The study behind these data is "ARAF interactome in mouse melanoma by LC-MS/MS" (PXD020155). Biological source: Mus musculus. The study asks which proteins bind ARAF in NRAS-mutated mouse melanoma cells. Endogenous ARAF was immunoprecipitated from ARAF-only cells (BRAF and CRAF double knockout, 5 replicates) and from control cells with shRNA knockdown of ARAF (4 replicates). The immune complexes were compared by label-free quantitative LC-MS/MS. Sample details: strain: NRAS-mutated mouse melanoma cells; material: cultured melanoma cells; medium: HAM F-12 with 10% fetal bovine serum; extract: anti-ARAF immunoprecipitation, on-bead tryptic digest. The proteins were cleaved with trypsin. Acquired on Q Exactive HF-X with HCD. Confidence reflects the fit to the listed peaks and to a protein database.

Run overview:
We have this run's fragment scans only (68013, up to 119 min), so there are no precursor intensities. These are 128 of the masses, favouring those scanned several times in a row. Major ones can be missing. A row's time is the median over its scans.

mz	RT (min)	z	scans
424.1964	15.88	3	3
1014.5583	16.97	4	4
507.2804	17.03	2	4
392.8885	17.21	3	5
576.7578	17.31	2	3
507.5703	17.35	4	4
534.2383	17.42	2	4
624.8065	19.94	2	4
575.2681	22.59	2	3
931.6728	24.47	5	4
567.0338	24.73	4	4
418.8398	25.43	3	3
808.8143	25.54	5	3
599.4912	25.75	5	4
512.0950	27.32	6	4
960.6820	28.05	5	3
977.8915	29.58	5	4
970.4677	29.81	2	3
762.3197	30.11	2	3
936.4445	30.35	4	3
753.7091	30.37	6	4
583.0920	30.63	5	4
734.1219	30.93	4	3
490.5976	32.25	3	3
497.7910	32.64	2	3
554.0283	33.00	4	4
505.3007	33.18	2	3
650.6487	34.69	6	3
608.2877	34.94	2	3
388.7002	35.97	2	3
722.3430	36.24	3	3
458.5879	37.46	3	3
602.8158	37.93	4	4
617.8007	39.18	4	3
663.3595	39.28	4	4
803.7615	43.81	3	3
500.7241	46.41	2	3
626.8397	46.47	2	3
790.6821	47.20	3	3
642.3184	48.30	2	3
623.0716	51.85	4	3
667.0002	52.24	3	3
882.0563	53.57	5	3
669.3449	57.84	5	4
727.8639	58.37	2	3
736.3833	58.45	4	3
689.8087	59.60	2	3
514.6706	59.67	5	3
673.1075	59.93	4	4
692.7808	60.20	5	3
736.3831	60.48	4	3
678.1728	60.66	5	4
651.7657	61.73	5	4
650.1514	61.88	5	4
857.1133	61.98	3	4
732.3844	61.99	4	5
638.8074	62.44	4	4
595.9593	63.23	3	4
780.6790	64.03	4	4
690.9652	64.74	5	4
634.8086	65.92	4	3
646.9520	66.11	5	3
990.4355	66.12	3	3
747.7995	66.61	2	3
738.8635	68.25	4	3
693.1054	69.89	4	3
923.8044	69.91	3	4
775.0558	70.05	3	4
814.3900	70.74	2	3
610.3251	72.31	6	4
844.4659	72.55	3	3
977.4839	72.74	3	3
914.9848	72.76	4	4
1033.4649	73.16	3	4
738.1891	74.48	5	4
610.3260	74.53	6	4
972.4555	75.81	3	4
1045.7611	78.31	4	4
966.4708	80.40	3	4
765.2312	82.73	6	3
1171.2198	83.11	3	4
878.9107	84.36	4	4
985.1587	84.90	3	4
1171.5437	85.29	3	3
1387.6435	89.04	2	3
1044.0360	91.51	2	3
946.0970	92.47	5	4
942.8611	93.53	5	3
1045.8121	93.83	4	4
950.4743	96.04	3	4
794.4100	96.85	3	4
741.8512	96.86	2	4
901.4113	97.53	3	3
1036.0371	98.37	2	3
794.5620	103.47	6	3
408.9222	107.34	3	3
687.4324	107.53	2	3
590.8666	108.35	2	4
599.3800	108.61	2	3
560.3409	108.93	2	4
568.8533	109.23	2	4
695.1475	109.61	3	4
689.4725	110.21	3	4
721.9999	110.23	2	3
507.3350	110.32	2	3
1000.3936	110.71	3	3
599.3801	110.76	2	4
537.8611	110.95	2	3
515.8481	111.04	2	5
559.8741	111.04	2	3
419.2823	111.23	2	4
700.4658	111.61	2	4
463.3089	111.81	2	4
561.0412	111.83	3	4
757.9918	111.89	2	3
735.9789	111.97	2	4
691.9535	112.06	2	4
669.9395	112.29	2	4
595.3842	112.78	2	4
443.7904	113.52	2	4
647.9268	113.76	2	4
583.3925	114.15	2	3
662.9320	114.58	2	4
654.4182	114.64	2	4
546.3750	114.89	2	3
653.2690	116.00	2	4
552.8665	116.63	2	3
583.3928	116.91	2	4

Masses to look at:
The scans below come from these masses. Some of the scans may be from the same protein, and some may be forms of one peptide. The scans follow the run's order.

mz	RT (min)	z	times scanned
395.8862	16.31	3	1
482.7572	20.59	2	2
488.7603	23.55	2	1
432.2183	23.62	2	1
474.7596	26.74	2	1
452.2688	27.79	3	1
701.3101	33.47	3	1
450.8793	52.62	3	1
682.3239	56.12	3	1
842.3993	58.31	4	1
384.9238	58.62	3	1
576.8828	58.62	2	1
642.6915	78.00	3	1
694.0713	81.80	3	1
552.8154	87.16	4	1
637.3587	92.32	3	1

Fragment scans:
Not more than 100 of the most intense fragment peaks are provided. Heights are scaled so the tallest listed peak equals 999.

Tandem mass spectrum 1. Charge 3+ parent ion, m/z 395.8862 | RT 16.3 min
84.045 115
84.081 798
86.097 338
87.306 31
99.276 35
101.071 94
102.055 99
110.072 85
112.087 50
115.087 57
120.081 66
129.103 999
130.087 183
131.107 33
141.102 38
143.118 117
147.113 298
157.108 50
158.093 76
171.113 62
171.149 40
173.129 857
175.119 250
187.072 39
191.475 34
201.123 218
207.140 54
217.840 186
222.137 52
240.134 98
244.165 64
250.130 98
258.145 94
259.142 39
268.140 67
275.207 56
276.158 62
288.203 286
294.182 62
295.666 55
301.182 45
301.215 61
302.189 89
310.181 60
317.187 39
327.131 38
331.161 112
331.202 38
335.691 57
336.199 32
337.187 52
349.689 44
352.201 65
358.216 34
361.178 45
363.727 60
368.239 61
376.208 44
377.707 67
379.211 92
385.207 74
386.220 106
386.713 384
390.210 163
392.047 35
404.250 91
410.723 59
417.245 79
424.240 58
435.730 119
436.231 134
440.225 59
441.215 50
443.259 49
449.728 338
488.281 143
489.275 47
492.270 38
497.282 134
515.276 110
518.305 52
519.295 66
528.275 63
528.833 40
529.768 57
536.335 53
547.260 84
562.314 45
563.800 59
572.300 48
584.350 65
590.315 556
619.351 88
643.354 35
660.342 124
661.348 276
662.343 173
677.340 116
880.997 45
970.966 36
Peptide: RRQQEAELR
Estimated probability: 0.99
Source protein: A-kinase anchoring protein 17A (Akap17a, A0AAA9WW07)
Annotated peaks:
175.119 → y1
288.203 → y2
417.245 → y3
488.281 → y4
515.276 → y8^2
157.108 → b2^2
349.689 → b5^2
385.207 → b6^2
449.728 → b7^2
158.093 → y1-NH3
424.240 → b3-NH3
276.158 → b4-H2O^2
441.215 → b7-NH3^2
390.210 → prec-NH3^3
84.045 → immonium E-H2O
86.097 → immonium L/I
101.071 → immonium Q
102.055 → immonium E
112.087 → immonium R-NH3

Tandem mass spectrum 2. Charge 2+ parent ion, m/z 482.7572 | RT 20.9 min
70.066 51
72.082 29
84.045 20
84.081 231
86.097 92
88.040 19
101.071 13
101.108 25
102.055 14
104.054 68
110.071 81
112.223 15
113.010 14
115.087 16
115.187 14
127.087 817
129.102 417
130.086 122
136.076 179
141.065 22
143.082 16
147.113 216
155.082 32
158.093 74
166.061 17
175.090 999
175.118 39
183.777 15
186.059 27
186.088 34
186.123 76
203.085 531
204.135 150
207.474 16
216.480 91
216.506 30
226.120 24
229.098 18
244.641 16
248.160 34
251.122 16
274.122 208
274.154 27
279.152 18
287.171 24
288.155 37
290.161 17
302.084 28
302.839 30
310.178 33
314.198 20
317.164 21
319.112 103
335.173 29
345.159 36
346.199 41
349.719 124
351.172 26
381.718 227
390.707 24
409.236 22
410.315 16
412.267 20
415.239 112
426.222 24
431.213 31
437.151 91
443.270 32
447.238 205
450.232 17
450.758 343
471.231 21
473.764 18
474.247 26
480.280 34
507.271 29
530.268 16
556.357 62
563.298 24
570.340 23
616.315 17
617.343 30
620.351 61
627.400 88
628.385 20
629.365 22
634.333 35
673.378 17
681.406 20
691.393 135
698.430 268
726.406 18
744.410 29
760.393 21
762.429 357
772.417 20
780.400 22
Peptide: AMAALRGM[+15.9949]K
Estimated probability: 0.98
Source protein: A-kinase anchoring protein 17A (Akap17a, A0AAA9WW07)
Annotated peaks:
147.113 → y1
351.172 → y3
507.271 → y4
620.351 → y5
691.393 → y6
346.199 → y6^2
762.429 → y7
381.718 → y7^2
447.238 → y8^2
203.085 → b2
274.122 → b3
345.159 → b4
129.102 → y1-H2O
130.086 → y1-NH3
287.171 → y3-CH4SO
443.270 → y4-CH4SO
556.357 → y5-CH4SO
314.198 → y6-CH4SO^2
698.430 → y7-CH4SO
349.719 → y7-CH4SO^2
415.239 → y8-CH4SO^2
175.090 → a2
317.164 → a4
450.758 → prec-CH4SO^2
474.247 → prec-NH3^2
115.087 → internal-AA-CO
143.082 → internal-AA
412.267 → internal-AALR
84.081 → immonium K-NH3
86.097 → immonium L/I
101.108 → immonium K
104.054 → immonium M

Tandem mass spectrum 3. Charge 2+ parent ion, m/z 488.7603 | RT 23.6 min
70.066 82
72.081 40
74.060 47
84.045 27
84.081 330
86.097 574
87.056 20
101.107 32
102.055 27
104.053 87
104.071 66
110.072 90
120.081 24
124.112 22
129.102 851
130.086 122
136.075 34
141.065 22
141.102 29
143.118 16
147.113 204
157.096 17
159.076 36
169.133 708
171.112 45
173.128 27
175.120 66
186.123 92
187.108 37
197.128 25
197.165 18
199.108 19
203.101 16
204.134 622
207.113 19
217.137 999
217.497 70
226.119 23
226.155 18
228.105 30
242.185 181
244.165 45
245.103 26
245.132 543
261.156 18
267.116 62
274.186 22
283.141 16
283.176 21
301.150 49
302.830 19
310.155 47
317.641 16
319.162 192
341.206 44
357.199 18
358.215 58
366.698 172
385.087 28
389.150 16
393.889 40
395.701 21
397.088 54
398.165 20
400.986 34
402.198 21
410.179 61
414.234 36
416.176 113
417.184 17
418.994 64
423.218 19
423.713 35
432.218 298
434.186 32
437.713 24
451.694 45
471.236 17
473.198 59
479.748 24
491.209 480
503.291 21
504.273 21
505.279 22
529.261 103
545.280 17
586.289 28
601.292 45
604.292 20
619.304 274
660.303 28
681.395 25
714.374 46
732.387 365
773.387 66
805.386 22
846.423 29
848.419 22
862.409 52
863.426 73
Peptide: LMLKGDDGK
Estimated probability: 0.99
Source protein: A-kinase anchoring protein 17A (Akap17a, A0AAA9WW07)
Annotated peaks:
147.113 → y1
204.134 → y2
319.162 → y3
434.186 → y4
491.209 → y5
619.304 → y6
310.155 → y6^2
732.387 → y7
366.698 → y7^2
863.426 → y8
432.218 → y8^2
245.132 → b2
358.215 → b3
773.387 → b7
129.102 → y1-H2O
130.086 → y1-NH3
186.123 → y2-H2O
187.108 → y2-NH3
301.150 → y3-H2O
416.176 → y4-H2O
473.198 → y5-H2O
601.292 → y6-H2O
714.374 → y7-H2O
217.137 → a2
242.185 → internal-LK
414.234 → internal-LKGD
84.081 → immonium K-NH3
86.097 → immonium L/I
101.107 → immonium K
104.053 → immonium M

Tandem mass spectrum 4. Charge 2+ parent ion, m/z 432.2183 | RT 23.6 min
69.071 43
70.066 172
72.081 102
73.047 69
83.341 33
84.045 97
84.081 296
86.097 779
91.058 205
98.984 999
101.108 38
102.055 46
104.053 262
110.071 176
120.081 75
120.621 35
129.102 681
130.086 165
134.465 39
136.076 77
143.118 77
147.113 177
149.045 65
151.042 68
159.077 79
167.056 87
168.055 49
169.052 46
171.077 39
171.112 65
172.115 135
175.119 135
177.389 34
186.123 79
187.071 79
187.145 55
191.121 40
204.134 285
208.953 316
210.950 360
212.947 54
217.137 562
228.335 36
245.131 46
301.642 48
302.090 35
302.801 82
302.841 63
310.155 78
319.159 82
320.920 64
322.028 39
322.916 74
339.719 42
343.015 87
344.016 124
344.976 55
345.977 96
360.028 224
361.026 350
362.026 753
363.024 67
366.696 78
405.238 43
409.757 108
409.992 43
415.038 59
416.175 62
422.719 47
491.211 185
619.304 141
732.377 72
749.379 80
Compared with scan 3, this peptide measures about 113.08 Da lighter. Shared peaks include scan 3's y1, y2, y3, y5, y6, y6^2, y7 and y7^2. Shifted by that mass: that scan's b3 to 245.131 (b2 here).
Peptide: MLKGDDGK
Estimated probability: 0.99
Source protein: A-kinase anchoring protein 17A (Akap17a, A0AAA9WW07)
Annotated peaks:
147.113 → y1
204.134 → y2
319.159 → y3
491.211 → y5
619.304 → y6
310.155 → y6^2
732.377 → y7
366.696 → y7^2
245.131 → b2
129.102 → y1-H2O
130.086 → y1-NH3
186.123 → y2-H2O
416.175 → y4-H2O
301.642 → y6-NH3^2
217.137 → a2
84.081 → immonium K-NH3
86.097 → immonium L/I
101.108 → immonium K
104.053 → immonium M

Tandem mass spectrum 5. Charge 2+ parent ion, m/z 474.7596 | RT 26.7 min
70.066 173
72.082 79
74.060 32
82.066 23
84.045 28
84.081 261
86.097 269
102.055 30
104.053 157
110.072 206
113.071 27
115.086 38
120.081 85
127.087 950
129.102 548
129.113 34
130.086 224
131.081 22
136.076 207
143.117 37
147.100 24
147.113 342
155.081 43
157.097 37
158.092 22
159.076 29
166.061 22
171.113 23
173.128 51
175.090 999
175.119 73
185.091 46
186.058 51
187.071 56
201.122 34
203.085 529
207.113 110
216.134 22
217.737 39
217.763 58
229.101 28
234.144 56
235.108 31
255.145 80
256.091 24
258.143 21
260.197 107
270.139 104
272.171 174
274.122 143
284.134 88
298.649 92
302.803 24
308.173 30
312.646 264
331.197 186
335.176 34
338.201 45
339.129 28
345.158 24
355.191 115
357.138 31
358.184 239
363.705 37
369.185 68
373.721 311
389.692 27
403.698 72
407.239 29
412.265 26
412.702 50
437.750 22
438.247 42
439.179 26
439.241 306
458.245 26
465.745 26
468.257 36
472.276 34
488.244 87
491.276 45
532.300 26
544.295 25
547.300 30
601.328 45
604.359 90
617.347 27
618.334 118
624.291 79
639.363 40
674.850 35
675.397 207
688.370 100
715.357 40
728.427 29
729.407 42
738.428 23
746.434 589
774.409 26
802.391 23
Against scan 2, this peptide measures about 16.00 Da lighter. Shared peaks include scan 2's b2, b3, b4 and y1. Moved by the same mass, divided by the ion's charge: that scan's y3 to 335.176, y4 to 491.276, y5 to 604.359, y6 to 675.397, y6^2 to 338.201.
Peptide: AMAALRGMK
Estimated probability: 0.99
Source protein: A-kinase anchoring protein 17A (Akap17a, A0AAA9WW07)
Annotated peaks:
147.113 → y1
335.176 → y3
491.276 → y4
604.359 → y5
675.397 → y6
338.201 → y6^2
746.434 → y7
373.721 → y7^2
439.241 → y8^2
203.085 → b2
274.122 → b3
345.158 → b4
458.245 → b5
129.102 → y1-H2O
130.086 → y1-NH3
729.407 → y7-NH3
175.090 → a2
412.265 → internal-AALR
84.081 → immonium K-NH3
86.097 → immonium L/I
104.053 → immonium M
129.113 → immonium R

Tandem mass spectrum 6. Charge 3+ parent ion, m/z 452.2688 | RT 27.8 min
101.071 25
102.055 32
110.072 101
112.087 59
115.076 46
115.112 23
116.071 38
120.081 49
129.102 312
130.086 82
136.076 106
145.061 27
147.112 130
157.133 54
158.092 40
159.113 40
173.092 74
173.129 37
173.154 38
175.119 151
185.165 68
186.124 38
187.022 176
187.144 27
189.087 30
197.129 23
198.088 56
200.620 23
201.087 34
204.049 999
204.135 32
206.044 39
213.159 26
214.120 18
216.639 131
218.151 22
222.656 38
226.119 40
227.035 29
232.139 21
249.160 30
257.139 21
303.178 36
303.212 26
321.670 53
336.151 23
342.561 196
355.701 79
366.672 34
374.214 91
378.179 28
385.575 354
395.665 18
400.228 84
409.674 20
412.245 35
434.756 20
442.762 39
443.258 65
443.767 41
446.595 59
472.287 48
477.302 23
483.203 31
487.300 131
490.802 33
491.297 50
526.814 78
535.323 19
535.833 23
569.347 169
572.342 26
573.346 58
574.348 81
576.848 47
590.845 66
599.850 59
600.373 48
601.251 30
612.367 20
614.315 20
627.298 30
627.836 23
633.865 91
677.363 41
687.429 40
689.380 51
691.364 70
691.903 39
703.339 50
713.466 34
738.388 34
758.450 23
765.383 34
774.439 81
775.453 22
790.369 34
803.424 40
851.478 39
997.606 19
Peptide: AEERRLLLAQR
Estimated probability: 0.99
Source protein: A-kinase anchoring protein 17A (Akap17a, A0AAA9WW07)
Annotated peaks:
175.119 → y1
303.178 → y2
374.214 → y3
487.300 → y4
713.466 → y6
342.561 → y8^3
385.575 → y9^3
201.087 → b2
321.670 → b5^2
434.756 → b7^2
491.297 → b8^2
526.814 → b9^2
590.845 → b10^2
158.092 → y1-NH3
569.347 → y9-NH3^2
633.865 → y10-NH3^2
738.388 → b6-NH3
851.478 → b7-NH3
173.092 → a2
446.595 → prec-NH3^3
101.071 → immonium Q
102.055 → immonium E
112.087 → immonium R-NH3

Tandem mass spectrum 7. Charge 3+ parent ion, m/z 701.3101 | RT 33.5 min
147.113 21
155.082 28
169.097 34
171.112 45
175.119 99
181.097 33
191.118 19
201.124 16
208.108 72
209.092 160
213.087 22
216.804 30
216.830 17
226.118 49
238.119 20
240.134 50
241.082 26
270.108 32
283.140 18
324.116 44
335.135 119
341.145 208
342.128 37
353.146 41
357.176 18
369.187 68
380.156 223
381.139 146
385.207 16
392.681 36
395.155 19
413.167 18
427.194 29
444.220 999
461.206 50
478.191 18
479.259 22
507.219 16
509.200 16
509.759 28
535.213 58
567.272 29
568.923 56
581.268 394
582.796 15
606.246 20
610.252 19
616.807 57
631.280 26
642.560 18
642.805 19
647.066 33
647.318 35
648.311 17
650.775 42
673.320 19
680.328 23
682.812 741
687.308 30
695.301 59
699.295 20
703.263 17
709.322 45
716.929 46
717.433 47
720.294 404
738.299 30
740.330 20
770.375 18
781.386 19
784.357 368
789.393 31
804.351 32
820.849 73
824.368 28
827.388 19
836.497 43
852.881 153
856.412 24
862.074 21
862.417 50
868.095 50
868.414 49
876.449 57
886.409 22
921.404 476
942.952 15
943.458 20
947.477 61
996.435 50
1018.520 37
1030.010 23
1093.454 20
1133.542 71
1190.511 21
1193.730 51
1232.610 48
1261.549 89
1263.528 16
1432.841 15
Peptide: QPGDPGADPRDPDPGADPGDR
Estimated probability: 0.99
Source protein: A-kinase anchoring protein 17A (Akap17a, A0AAA9WW07)
Annotated peaks:
175.119 → y1
444.220 → y4
687.308 → y7
784.357 → y8
392.681 → y8^2
996.435 → y10
682.812 → y13^2
740.330 → y14^2
804.351 → y16^2
852.881 → y17^2
226.118 → b2
283.140 → b3
738.299 → b8
427.194 → y4-NH3
1093.454 → y11-H2O
208.108 → b2-H2O
209.092 → b2-NH3
380.156 → b4-H2O
381.139 → b4-NH3
478.191 → b5-NH3
535.213 → b6-NH3
606.246 → b7-NH3
720.294 → b8-H2O
650.775 → b13-H2O^2
820.849 → b17-H2O^2
695.301 → prec-H2O^3
155.082 → internal-PG
213.087 → internal-DP
270.108 → internal-PGD
341.145 → internal-DPGA
369.187 → internal-DPR
581.268 → internal-PRDPD

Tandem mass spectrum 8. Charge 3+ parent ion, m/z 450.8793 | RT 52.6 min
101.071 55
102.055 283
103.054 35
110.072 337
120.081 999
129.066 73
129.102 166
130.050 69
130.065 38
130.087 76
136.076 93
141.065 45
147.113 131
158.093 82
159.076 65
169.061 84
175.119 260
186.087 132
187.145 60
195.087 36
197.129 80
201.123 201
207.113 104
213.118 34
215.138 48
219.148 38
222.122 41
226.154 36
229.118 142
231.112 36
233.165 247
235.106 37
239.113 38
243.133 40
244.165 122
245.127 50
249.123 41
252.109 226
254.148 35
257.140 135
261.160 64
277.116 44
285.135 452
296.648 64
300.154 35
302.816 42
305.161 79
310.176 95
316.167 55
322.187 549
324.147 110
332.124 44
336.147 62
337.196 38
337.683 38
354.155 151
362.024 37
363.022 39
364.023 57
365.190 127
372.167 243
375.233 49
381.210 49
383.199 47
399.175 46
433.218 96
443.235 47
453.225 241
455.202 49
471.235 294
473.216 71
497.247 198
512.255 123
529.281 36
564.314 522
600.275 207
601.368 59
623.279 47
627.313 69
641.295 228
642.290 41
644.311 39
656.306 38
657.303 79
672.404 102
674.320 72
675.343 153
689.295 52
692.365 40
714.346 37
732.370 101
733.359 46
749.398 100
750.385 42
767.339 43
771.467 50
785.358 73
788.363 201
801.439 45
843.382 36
Peptide: SFHTFSFGGHLN
Estimated probability: 0.55
Source protein: A-kinase anchoring protein 17A (Akap17a, A0AAA9WW07), if the peptide is right
Annotated peaks:
383.199 → y3
497.247 → y5
249.123 → y5^2
644.311 → y6
235.106 → b2
372.167 → b3
473.216 → b4
354.155 → b6^2
229.118 → y2-NH3
365.190 → y3-H2O
623.279 → y11-H2O^2
455.202 → b4-H2O
689.295 → b6-H2O
207.113 → a2
252.109 → internal-GGH
399.175 → internal-FGGH
110.072 → immonium H
120.081 → immonium F

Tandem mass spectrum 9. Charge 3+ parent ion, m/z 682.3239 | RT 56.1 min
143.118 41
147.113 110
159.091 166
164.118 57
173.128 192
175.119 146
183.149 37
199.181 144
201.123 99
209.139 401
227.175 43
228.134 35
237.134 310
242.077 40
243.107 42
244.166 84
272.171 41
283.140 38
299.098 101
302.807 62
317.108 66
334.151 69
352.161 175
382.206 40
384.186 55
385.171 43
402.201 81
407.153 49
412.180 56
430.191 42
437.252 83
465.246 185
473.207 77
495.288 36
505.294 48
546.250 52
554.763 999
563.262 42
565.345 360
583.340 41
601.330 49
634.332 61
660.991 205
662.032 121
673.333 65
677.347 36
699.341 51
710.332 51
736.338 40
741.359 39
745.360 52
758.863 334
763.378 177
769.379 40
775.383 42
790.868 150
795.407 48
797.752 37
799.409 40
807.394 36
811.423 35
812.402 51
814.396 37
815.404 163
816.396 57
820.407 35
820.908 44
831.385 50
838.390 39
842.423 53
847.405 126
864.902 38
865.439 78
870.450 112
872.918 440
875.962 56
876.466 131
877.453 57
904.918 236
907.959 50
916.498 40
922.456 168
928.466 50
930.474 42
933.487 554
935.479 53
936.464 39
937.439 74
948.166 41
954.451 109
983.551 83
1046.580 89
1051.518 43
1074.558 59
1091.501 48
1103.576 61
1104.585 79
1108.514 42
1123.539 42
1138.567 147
Peptide: HVDIPM[+15.9949]LDPYREEMAGR
Estimated probability: 0.99
Source protein: A-kinase anchoring protein 17A (Akap17a, A0AAA9WW07)
Annotated peaks:
175.119 → y1
563.262 → y5
1108.514 → y9
554.763 → y9^2
790.868 → y13^2
847.405 → y14^2
904.918 → y15^2
954.451 → y16^2
237.134 → b2
352.161 → b3
465.246 → b4
937.439 → b8
831.385 → y7-NH3
1091.501 → y9-NH3
546.250 → y9-NH3^2
758.863 → y13-CH4SO^2
815.404 → y14-CH4SO^2
872.918 → y15-CH4SO^2
922.456 → y16-CH4SO^2
334.151 → b3-H2O
209.139 → a2
437.252 → a4
660.991 → prec-CH4SO^3
473.207 → internal-DIPM[+15.9949]

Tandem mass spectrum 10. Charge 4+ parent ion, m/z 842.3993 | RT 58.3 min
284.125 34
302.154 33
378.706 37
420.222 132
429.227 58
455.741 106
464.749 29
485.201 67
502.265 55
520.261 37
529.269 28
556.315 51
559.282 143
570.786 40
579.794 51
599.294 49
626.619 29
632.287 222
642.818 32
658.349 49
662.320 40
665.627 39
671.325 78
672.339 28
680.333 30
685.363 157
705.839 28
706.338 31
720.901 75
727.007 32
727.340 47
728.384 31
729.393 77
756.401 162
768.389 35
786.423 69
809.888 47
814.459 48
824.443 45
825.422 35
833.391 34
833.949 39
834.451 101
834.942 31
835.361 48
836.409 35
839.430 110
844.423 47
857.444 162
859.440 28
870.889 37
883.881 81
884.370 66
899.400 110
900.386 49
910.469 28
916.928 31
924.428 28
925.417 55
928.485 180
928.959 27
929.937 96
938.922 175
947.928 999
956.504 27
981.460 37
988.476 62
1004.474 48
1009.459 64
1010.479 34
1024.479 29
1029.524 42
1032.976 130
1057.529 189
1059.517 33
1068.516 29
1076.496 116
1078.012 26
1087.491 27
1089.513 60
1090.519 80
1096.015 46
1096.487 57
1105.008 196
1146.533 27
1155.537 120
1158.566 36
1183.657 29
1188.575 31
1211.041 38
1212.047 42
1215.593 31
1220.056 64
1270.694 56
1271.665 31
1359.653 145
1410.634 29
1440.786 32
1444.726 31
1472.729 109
Peptide: unidentified

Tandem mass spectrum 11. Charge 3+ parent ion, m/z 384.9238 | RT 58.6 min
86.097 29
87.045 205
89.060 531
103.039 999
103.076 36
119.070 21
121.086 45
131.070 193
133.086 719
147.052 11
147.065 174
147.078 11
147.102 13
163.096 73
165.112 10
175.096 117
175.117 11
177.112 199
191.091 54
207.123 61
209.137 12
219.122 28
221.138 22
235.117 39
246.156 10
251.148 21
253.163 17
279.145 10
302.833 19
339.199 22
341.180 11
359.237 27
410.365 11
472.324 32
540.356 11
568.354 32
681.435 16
Peptide: QRLVALLLAR
Estimated probability: 0.90
Source protein: A-kinase anchoring protein 17A (Akap17a, A0AAA9WW07)
Annotated peaks:
175.117 → y1
246.156 → y2
359.237 → y3
472.324 → y4
568.354 → b5
681.435 → b6
540.356 → a5
86.097 → immonium L/I

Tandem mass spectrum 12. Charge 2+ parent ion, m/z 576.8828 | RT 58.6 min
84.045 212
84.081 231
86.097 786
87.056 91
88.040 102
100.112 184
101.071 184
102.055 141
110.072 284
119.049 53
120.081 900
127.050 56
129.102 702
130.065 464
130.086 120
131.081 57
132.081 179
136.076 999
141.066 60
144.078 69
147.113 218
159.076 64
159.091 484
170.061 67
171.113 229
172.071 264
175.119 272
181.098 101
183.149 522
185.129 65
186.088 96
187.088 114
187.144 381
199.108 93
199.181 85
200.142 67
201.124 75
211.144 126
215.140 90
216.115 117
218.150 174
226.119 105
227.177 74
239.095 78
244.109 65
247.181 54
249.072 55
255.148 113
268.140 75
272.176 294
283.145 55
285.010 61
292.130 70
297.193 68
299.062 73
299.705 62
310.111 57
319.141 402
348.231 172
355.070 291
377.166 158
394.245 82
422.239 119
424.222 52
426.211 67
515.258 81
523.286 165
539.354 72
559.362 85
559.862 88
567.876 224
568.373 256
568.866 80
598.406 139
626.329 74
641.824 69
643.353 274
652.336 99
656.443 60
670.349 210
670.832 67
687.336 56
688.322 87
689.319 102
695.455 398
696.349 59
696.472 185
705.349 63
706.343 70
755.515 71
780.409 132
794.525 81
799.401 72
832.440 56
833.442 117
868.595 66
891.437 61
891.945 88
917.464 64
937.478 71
Peptide: QRLVALLLAR
Estimated probability: 0.90
Source protein: A-kinase anchoring protein 17A (Akap17a, A0AAA9WW07)
Annotated peaks:
175.119 → y1
656.443 → y6
755.515 → y7
868.595 → y8
794.525 → b7
268.140 → b2-NH3
101.071 → a1
567.876 → prec-H2O^2
568.373 → prec-NH3^2
84.045 → immonium Q-NH3
86.097 → immonium L/I

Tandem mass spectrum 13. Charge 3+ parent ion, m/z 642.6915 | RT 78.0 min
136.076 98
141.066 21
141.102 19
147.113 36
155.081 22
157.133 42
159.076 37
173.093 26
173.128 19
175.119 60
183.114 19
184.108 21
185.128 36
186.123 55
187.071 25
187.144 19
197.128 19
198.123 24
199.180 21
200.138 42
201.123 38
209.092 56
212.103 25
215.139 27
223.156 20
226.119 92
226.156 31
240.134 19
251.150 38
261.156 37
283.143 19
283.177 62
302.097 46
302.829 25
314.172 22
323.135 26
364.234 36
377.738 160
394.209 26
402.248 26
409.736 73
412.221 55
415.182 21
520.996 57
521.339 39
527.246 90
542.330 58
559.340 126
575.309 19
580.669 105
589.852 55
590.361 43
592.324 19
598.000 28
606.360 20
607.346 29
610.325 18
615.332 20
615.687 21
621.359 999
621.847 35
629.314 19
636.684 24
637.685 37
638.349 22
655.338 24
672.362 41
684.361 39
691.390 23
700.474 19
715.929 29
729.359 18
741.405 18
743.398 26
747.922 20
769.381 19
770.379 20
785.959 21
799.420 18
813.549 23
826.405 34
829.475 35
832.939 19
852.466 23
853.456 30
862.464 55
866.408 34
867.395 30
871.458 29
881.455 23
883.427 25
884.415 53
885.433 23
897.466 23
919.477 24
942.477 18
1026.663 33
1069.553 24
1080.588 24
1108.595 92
Peptide: ADDLLRPVLDM[+15.9949]LRGVAR
Estimated probability: 0.90
Source protein: A-kinase anchoring protein 17A (Akap17a, A0AAA9WW07)
Annotated peaks:
175.119 → y1
402.248 → y4
409.736 → y7^2
621.847 → y11^2
542.330 → y14^3
580.669 → y15^3
187.071 → b2
302.097 → b3
415.182 → b4
684.361 → b6
1108.595 → b10
377.738 → y7-CH4SO^2
589.852 → y11-CH4SO^2
691.390 → y12-NH3^2
747.922 → y13-NH3^2
862.464 → b8-H2O
159.076 → a2
621.359 → prec-CH4SO^3
636.684 → prec-H2O^3

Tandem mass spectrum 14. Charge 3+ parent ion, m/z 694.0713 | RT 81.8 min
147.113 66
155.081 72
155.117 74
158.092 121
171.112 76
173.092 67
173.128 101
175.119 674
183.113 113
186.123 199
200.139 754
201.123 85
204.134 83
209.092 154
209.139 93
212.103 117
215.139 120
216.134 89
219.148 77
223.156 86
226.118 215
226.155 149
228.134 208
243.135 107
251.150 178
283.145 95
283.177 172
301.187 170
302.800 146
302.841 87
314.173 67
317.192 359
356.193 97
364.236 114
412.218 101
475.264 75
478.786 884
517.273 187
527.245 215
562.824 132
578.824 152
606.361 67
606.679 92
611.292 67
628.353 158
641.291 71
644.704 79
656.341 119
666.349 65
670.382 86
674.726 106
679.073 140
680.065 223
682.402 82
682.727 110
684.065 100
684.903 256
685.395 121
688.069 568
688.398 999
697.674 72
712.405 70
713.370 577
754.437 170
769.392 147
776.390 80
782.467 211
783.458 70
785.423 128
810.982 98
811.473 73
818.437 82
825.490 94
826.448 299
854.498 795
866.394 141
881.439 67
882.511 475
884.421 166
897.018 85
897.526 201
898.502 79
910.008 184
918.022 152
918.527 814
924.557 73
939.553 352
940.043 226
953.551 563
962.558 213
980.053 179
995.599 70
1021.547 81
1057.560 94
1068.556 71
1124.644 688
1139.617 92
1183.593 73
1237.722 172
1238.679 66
Peptide: NLQSLRLVAELLGRAEAAR
Estimated probability: 0.99
Source protein: A-kinase anchoring protein 17A (Akap17a, A0AAA9WW07)
Annotated peaks:
175.119 → y1
317.192 → y3
517.273 → y5
478.786 → y9^2
578.824 → y11^2
628.353 → y12^2
684.903 → y13^2
228.134 → b2
356.193 → b3
712.405 → b6
825.490 → b7
924.557 → b8
995.599 → b9
1124.644 → b10
562.824 → b10^2
1237.722 → b11
782.467 → b14^2
882.511 → b16^2
918.022 → b17^2
953.551 → b18^2
158.092 → y1-NH3
656.341 → y6-NH3
713.370 → y7-NH3
826.448 → y8-NH3
1139.617 → y11-NH3
1238.679 → y12-NH3
754.437 → y14-NH3^2
810.982 → y15-NH3^2
854.498 → y16-NH3^2
918.527 → y17-NH3^2
200.139 → a2
688.069 → prec-H2O^3
688.398 → prec-NH3^3
171.112 → internal-VA
173.128 → internal-SL-CO
183.113 → internal-SL-H2O
201.123 → internal-SL
215.139 → internal-EL-CO
243.135 → internal-EL

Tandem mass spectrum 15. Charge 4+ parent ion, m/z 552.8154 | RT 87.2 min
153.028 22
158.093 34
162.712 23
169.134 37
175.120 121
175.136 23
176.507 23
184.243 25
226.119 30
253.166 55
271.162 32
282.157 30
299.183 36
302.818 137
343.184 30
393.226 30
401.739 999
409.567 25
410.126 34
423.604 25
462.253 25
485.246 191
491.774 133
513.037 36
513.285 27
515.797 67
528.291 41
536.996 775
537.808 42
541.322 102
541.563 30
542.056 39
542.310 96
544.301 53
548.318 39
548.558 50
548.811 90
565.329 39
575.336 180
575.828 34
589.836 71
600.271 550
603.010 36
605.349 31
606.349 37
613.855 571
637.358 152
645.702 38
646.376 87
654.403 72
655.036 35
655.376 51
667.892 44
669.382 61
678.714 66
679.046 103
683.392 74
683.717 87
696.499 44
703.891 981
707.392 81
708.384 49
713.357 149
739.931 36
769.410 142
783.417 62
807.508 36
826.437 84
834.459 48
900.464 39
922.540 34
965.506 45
Peptide: AARADDLLRPVLDMLRGVAR
Estimated probability: 0.99
Source protein: A-kinase anchoring protein 17A (Akap17a, A0AAA9WW07)
Annotated peaks:
175.120 → y1
401.739 → y7^2
515.797 → y9^2
565.329 → y10^2
613.855 → y11^2
409.567 → y11^3
536.996 → y14^3
575.336 → y15^3
637.358 → y17^3
299.183 → b3
485.246 → b5
600.271 → b6
713.357 → b7
826.437 → b8
491.774 → b9^2
589.836 → b11^2
646.376 → b12^2
703.891 → b13^2
769.410 → b14^2
603.010 → b16^3
655.036 → b18^3
678.714 → b19^3
158.093 → y1-NH3
541.322 → y5-NH3
271.162 → y5-NH3^2
654.403 → y6-NH3
393.226 → y7-NH3^2
900.464 → y8-NH3
683.392 → y12-NH3^2
739.931 → y13-NH3^2
282.157 → b3-NH3
965.506 → b9-NH3
548.318 → prec-H2O^4
548.558 → prec-NH3^4
548.811 → prec-NH3^4 M+1
655.376 → b18^3 M+1
679.046 → b19^3 M+1

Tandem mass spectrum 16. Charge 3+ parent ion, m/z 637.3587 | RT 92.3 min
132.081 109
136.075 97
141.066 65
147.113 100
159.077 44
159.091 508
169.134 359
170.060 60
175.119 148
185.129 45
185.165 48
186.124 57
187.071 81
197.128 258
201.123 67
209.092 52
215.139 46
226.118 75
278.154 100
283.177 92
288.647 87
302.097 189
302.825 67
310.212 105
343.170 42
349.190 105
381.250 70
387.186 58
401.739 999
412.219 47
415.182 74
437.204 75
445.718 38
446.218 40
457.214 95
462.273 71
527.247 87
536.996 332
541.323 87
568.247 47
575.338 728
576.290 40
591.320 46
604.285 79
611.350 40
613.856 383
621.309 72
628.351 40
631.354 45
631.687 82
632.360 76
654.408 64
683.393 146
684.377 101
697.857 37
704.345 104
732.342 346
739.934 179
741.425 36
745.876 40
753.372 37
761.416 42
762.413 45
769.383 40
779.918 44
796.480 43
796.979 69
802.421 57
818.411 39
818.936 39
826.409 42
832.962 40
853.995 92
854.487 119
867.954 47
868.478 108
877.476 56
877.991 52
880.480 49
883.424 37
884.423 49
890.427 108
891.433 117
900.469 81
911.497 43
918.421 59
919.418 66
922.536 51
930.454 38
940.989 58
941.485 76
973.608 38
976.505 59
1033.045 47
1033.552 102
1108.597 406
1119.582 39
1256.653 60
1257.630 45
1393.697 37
Compared with scan 13, this peptide measures about 16.00 Da lighter. Recurring here: that scan's b2, b3, b4, b10 and y1. Shifted by that mass, divided by the ion's charge: scan 13's y7^2 to 401.739, y11^2 to 613.856, y14^3 to 536.996, y15^3 to 575.338.
Peptide: ADDLLRPVLDMLRGVAR
Estimated probability: 0.99
Source protein: A-kinase anchoring protein 17A (Akap17a, A0AAA9WW07)
Annotated peaks:
175.119 → y1
401.739 → y7^2
613.856 → y11^2
536.996 → y14^3
575.338 → y15^3
187.071 → b2
302.097 → b3
415.182 → b4
880.480 → b8
1108.597 → b10
832.962 → b15^2
868.478 → b16^2
541.323 → y5-NH3
654.408 → y6-NH3
900.469 → y8-NH3
683.393 → y12-NH3^2
739.934 → y13-NH3^2
796.480 → y14-NH3^2
853.995 → y15-NH3^2
911.497 → y16-NH3^2
159.077 → a2
387.186 → a4
631.354 → prec-H2O^3
631.687 → prec-NH3^3
310.212 → internal-PVL
796.979 → y14-NH3^2 M+1
Probable second peptide in the scan: GERNFQWPVLAFVIQHHDLEGLEIAMK/5 at m/z 636.33, with y1 147.113, y2 278.154, b3 343.170, y3 349.190, b4 457.214, y4 462.273, y5 591.320, b5 604.285, b6 732.342, y7 761.416, b7 918.421

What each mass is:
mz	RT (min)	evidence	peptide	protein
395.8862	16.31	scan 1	RRQQEAELR	Akap17a
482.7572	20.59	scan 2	AMAALRGM[+15.9949]K	Akap17a
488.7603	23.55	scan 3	LMLKGDDGK	Akap17a
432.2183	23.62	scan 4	MLKGDDGK	Akap17a
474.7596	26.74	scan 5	AMAALRGMK	Akap17a
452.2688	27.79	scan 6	AEERRLLLAQR	Akap17a
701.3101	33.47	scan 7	QPGDPGADPRDPDPGADPGDR	Akap17a
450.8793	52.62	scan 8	SFHTFSFGGHLN (uncertain)	Akap17a, if the peptide is right
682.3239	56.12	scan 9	HVDIPM[+15.9949]LDPYREEMAGR	Akap17a
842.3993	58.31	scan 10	unassigned	-
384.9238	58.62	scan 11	QRLVALLLAR	Akap17a
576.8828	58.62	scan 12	QRLVALLLAR	Akap17a
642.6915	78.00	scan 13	ADDLLRPVLDM[+15.9949]LRGVAR	Akap17a
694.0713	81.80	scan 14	NLQSLRLVAELLGRAEAAR	Akap17a
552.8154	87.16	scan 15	AARADDLLRPVLDMLRGVAR	Akap17a
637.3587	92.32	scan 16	ADDLLRPVLDMLRGVAR	Akap17a

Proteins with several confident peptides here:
- Scans 1, 2, 3, 4, 5, 6, 7, 9, 11, 12, 13, 14, 15 and 16: 11 peptides of A-kinase anchoring protein 17A (Akap17a, A0AAA9WW07). These scans cover residues 242-258, 286-303, 414-443, 463-471 and 492-542 of its 717 residues. Scan 8 may belong here too.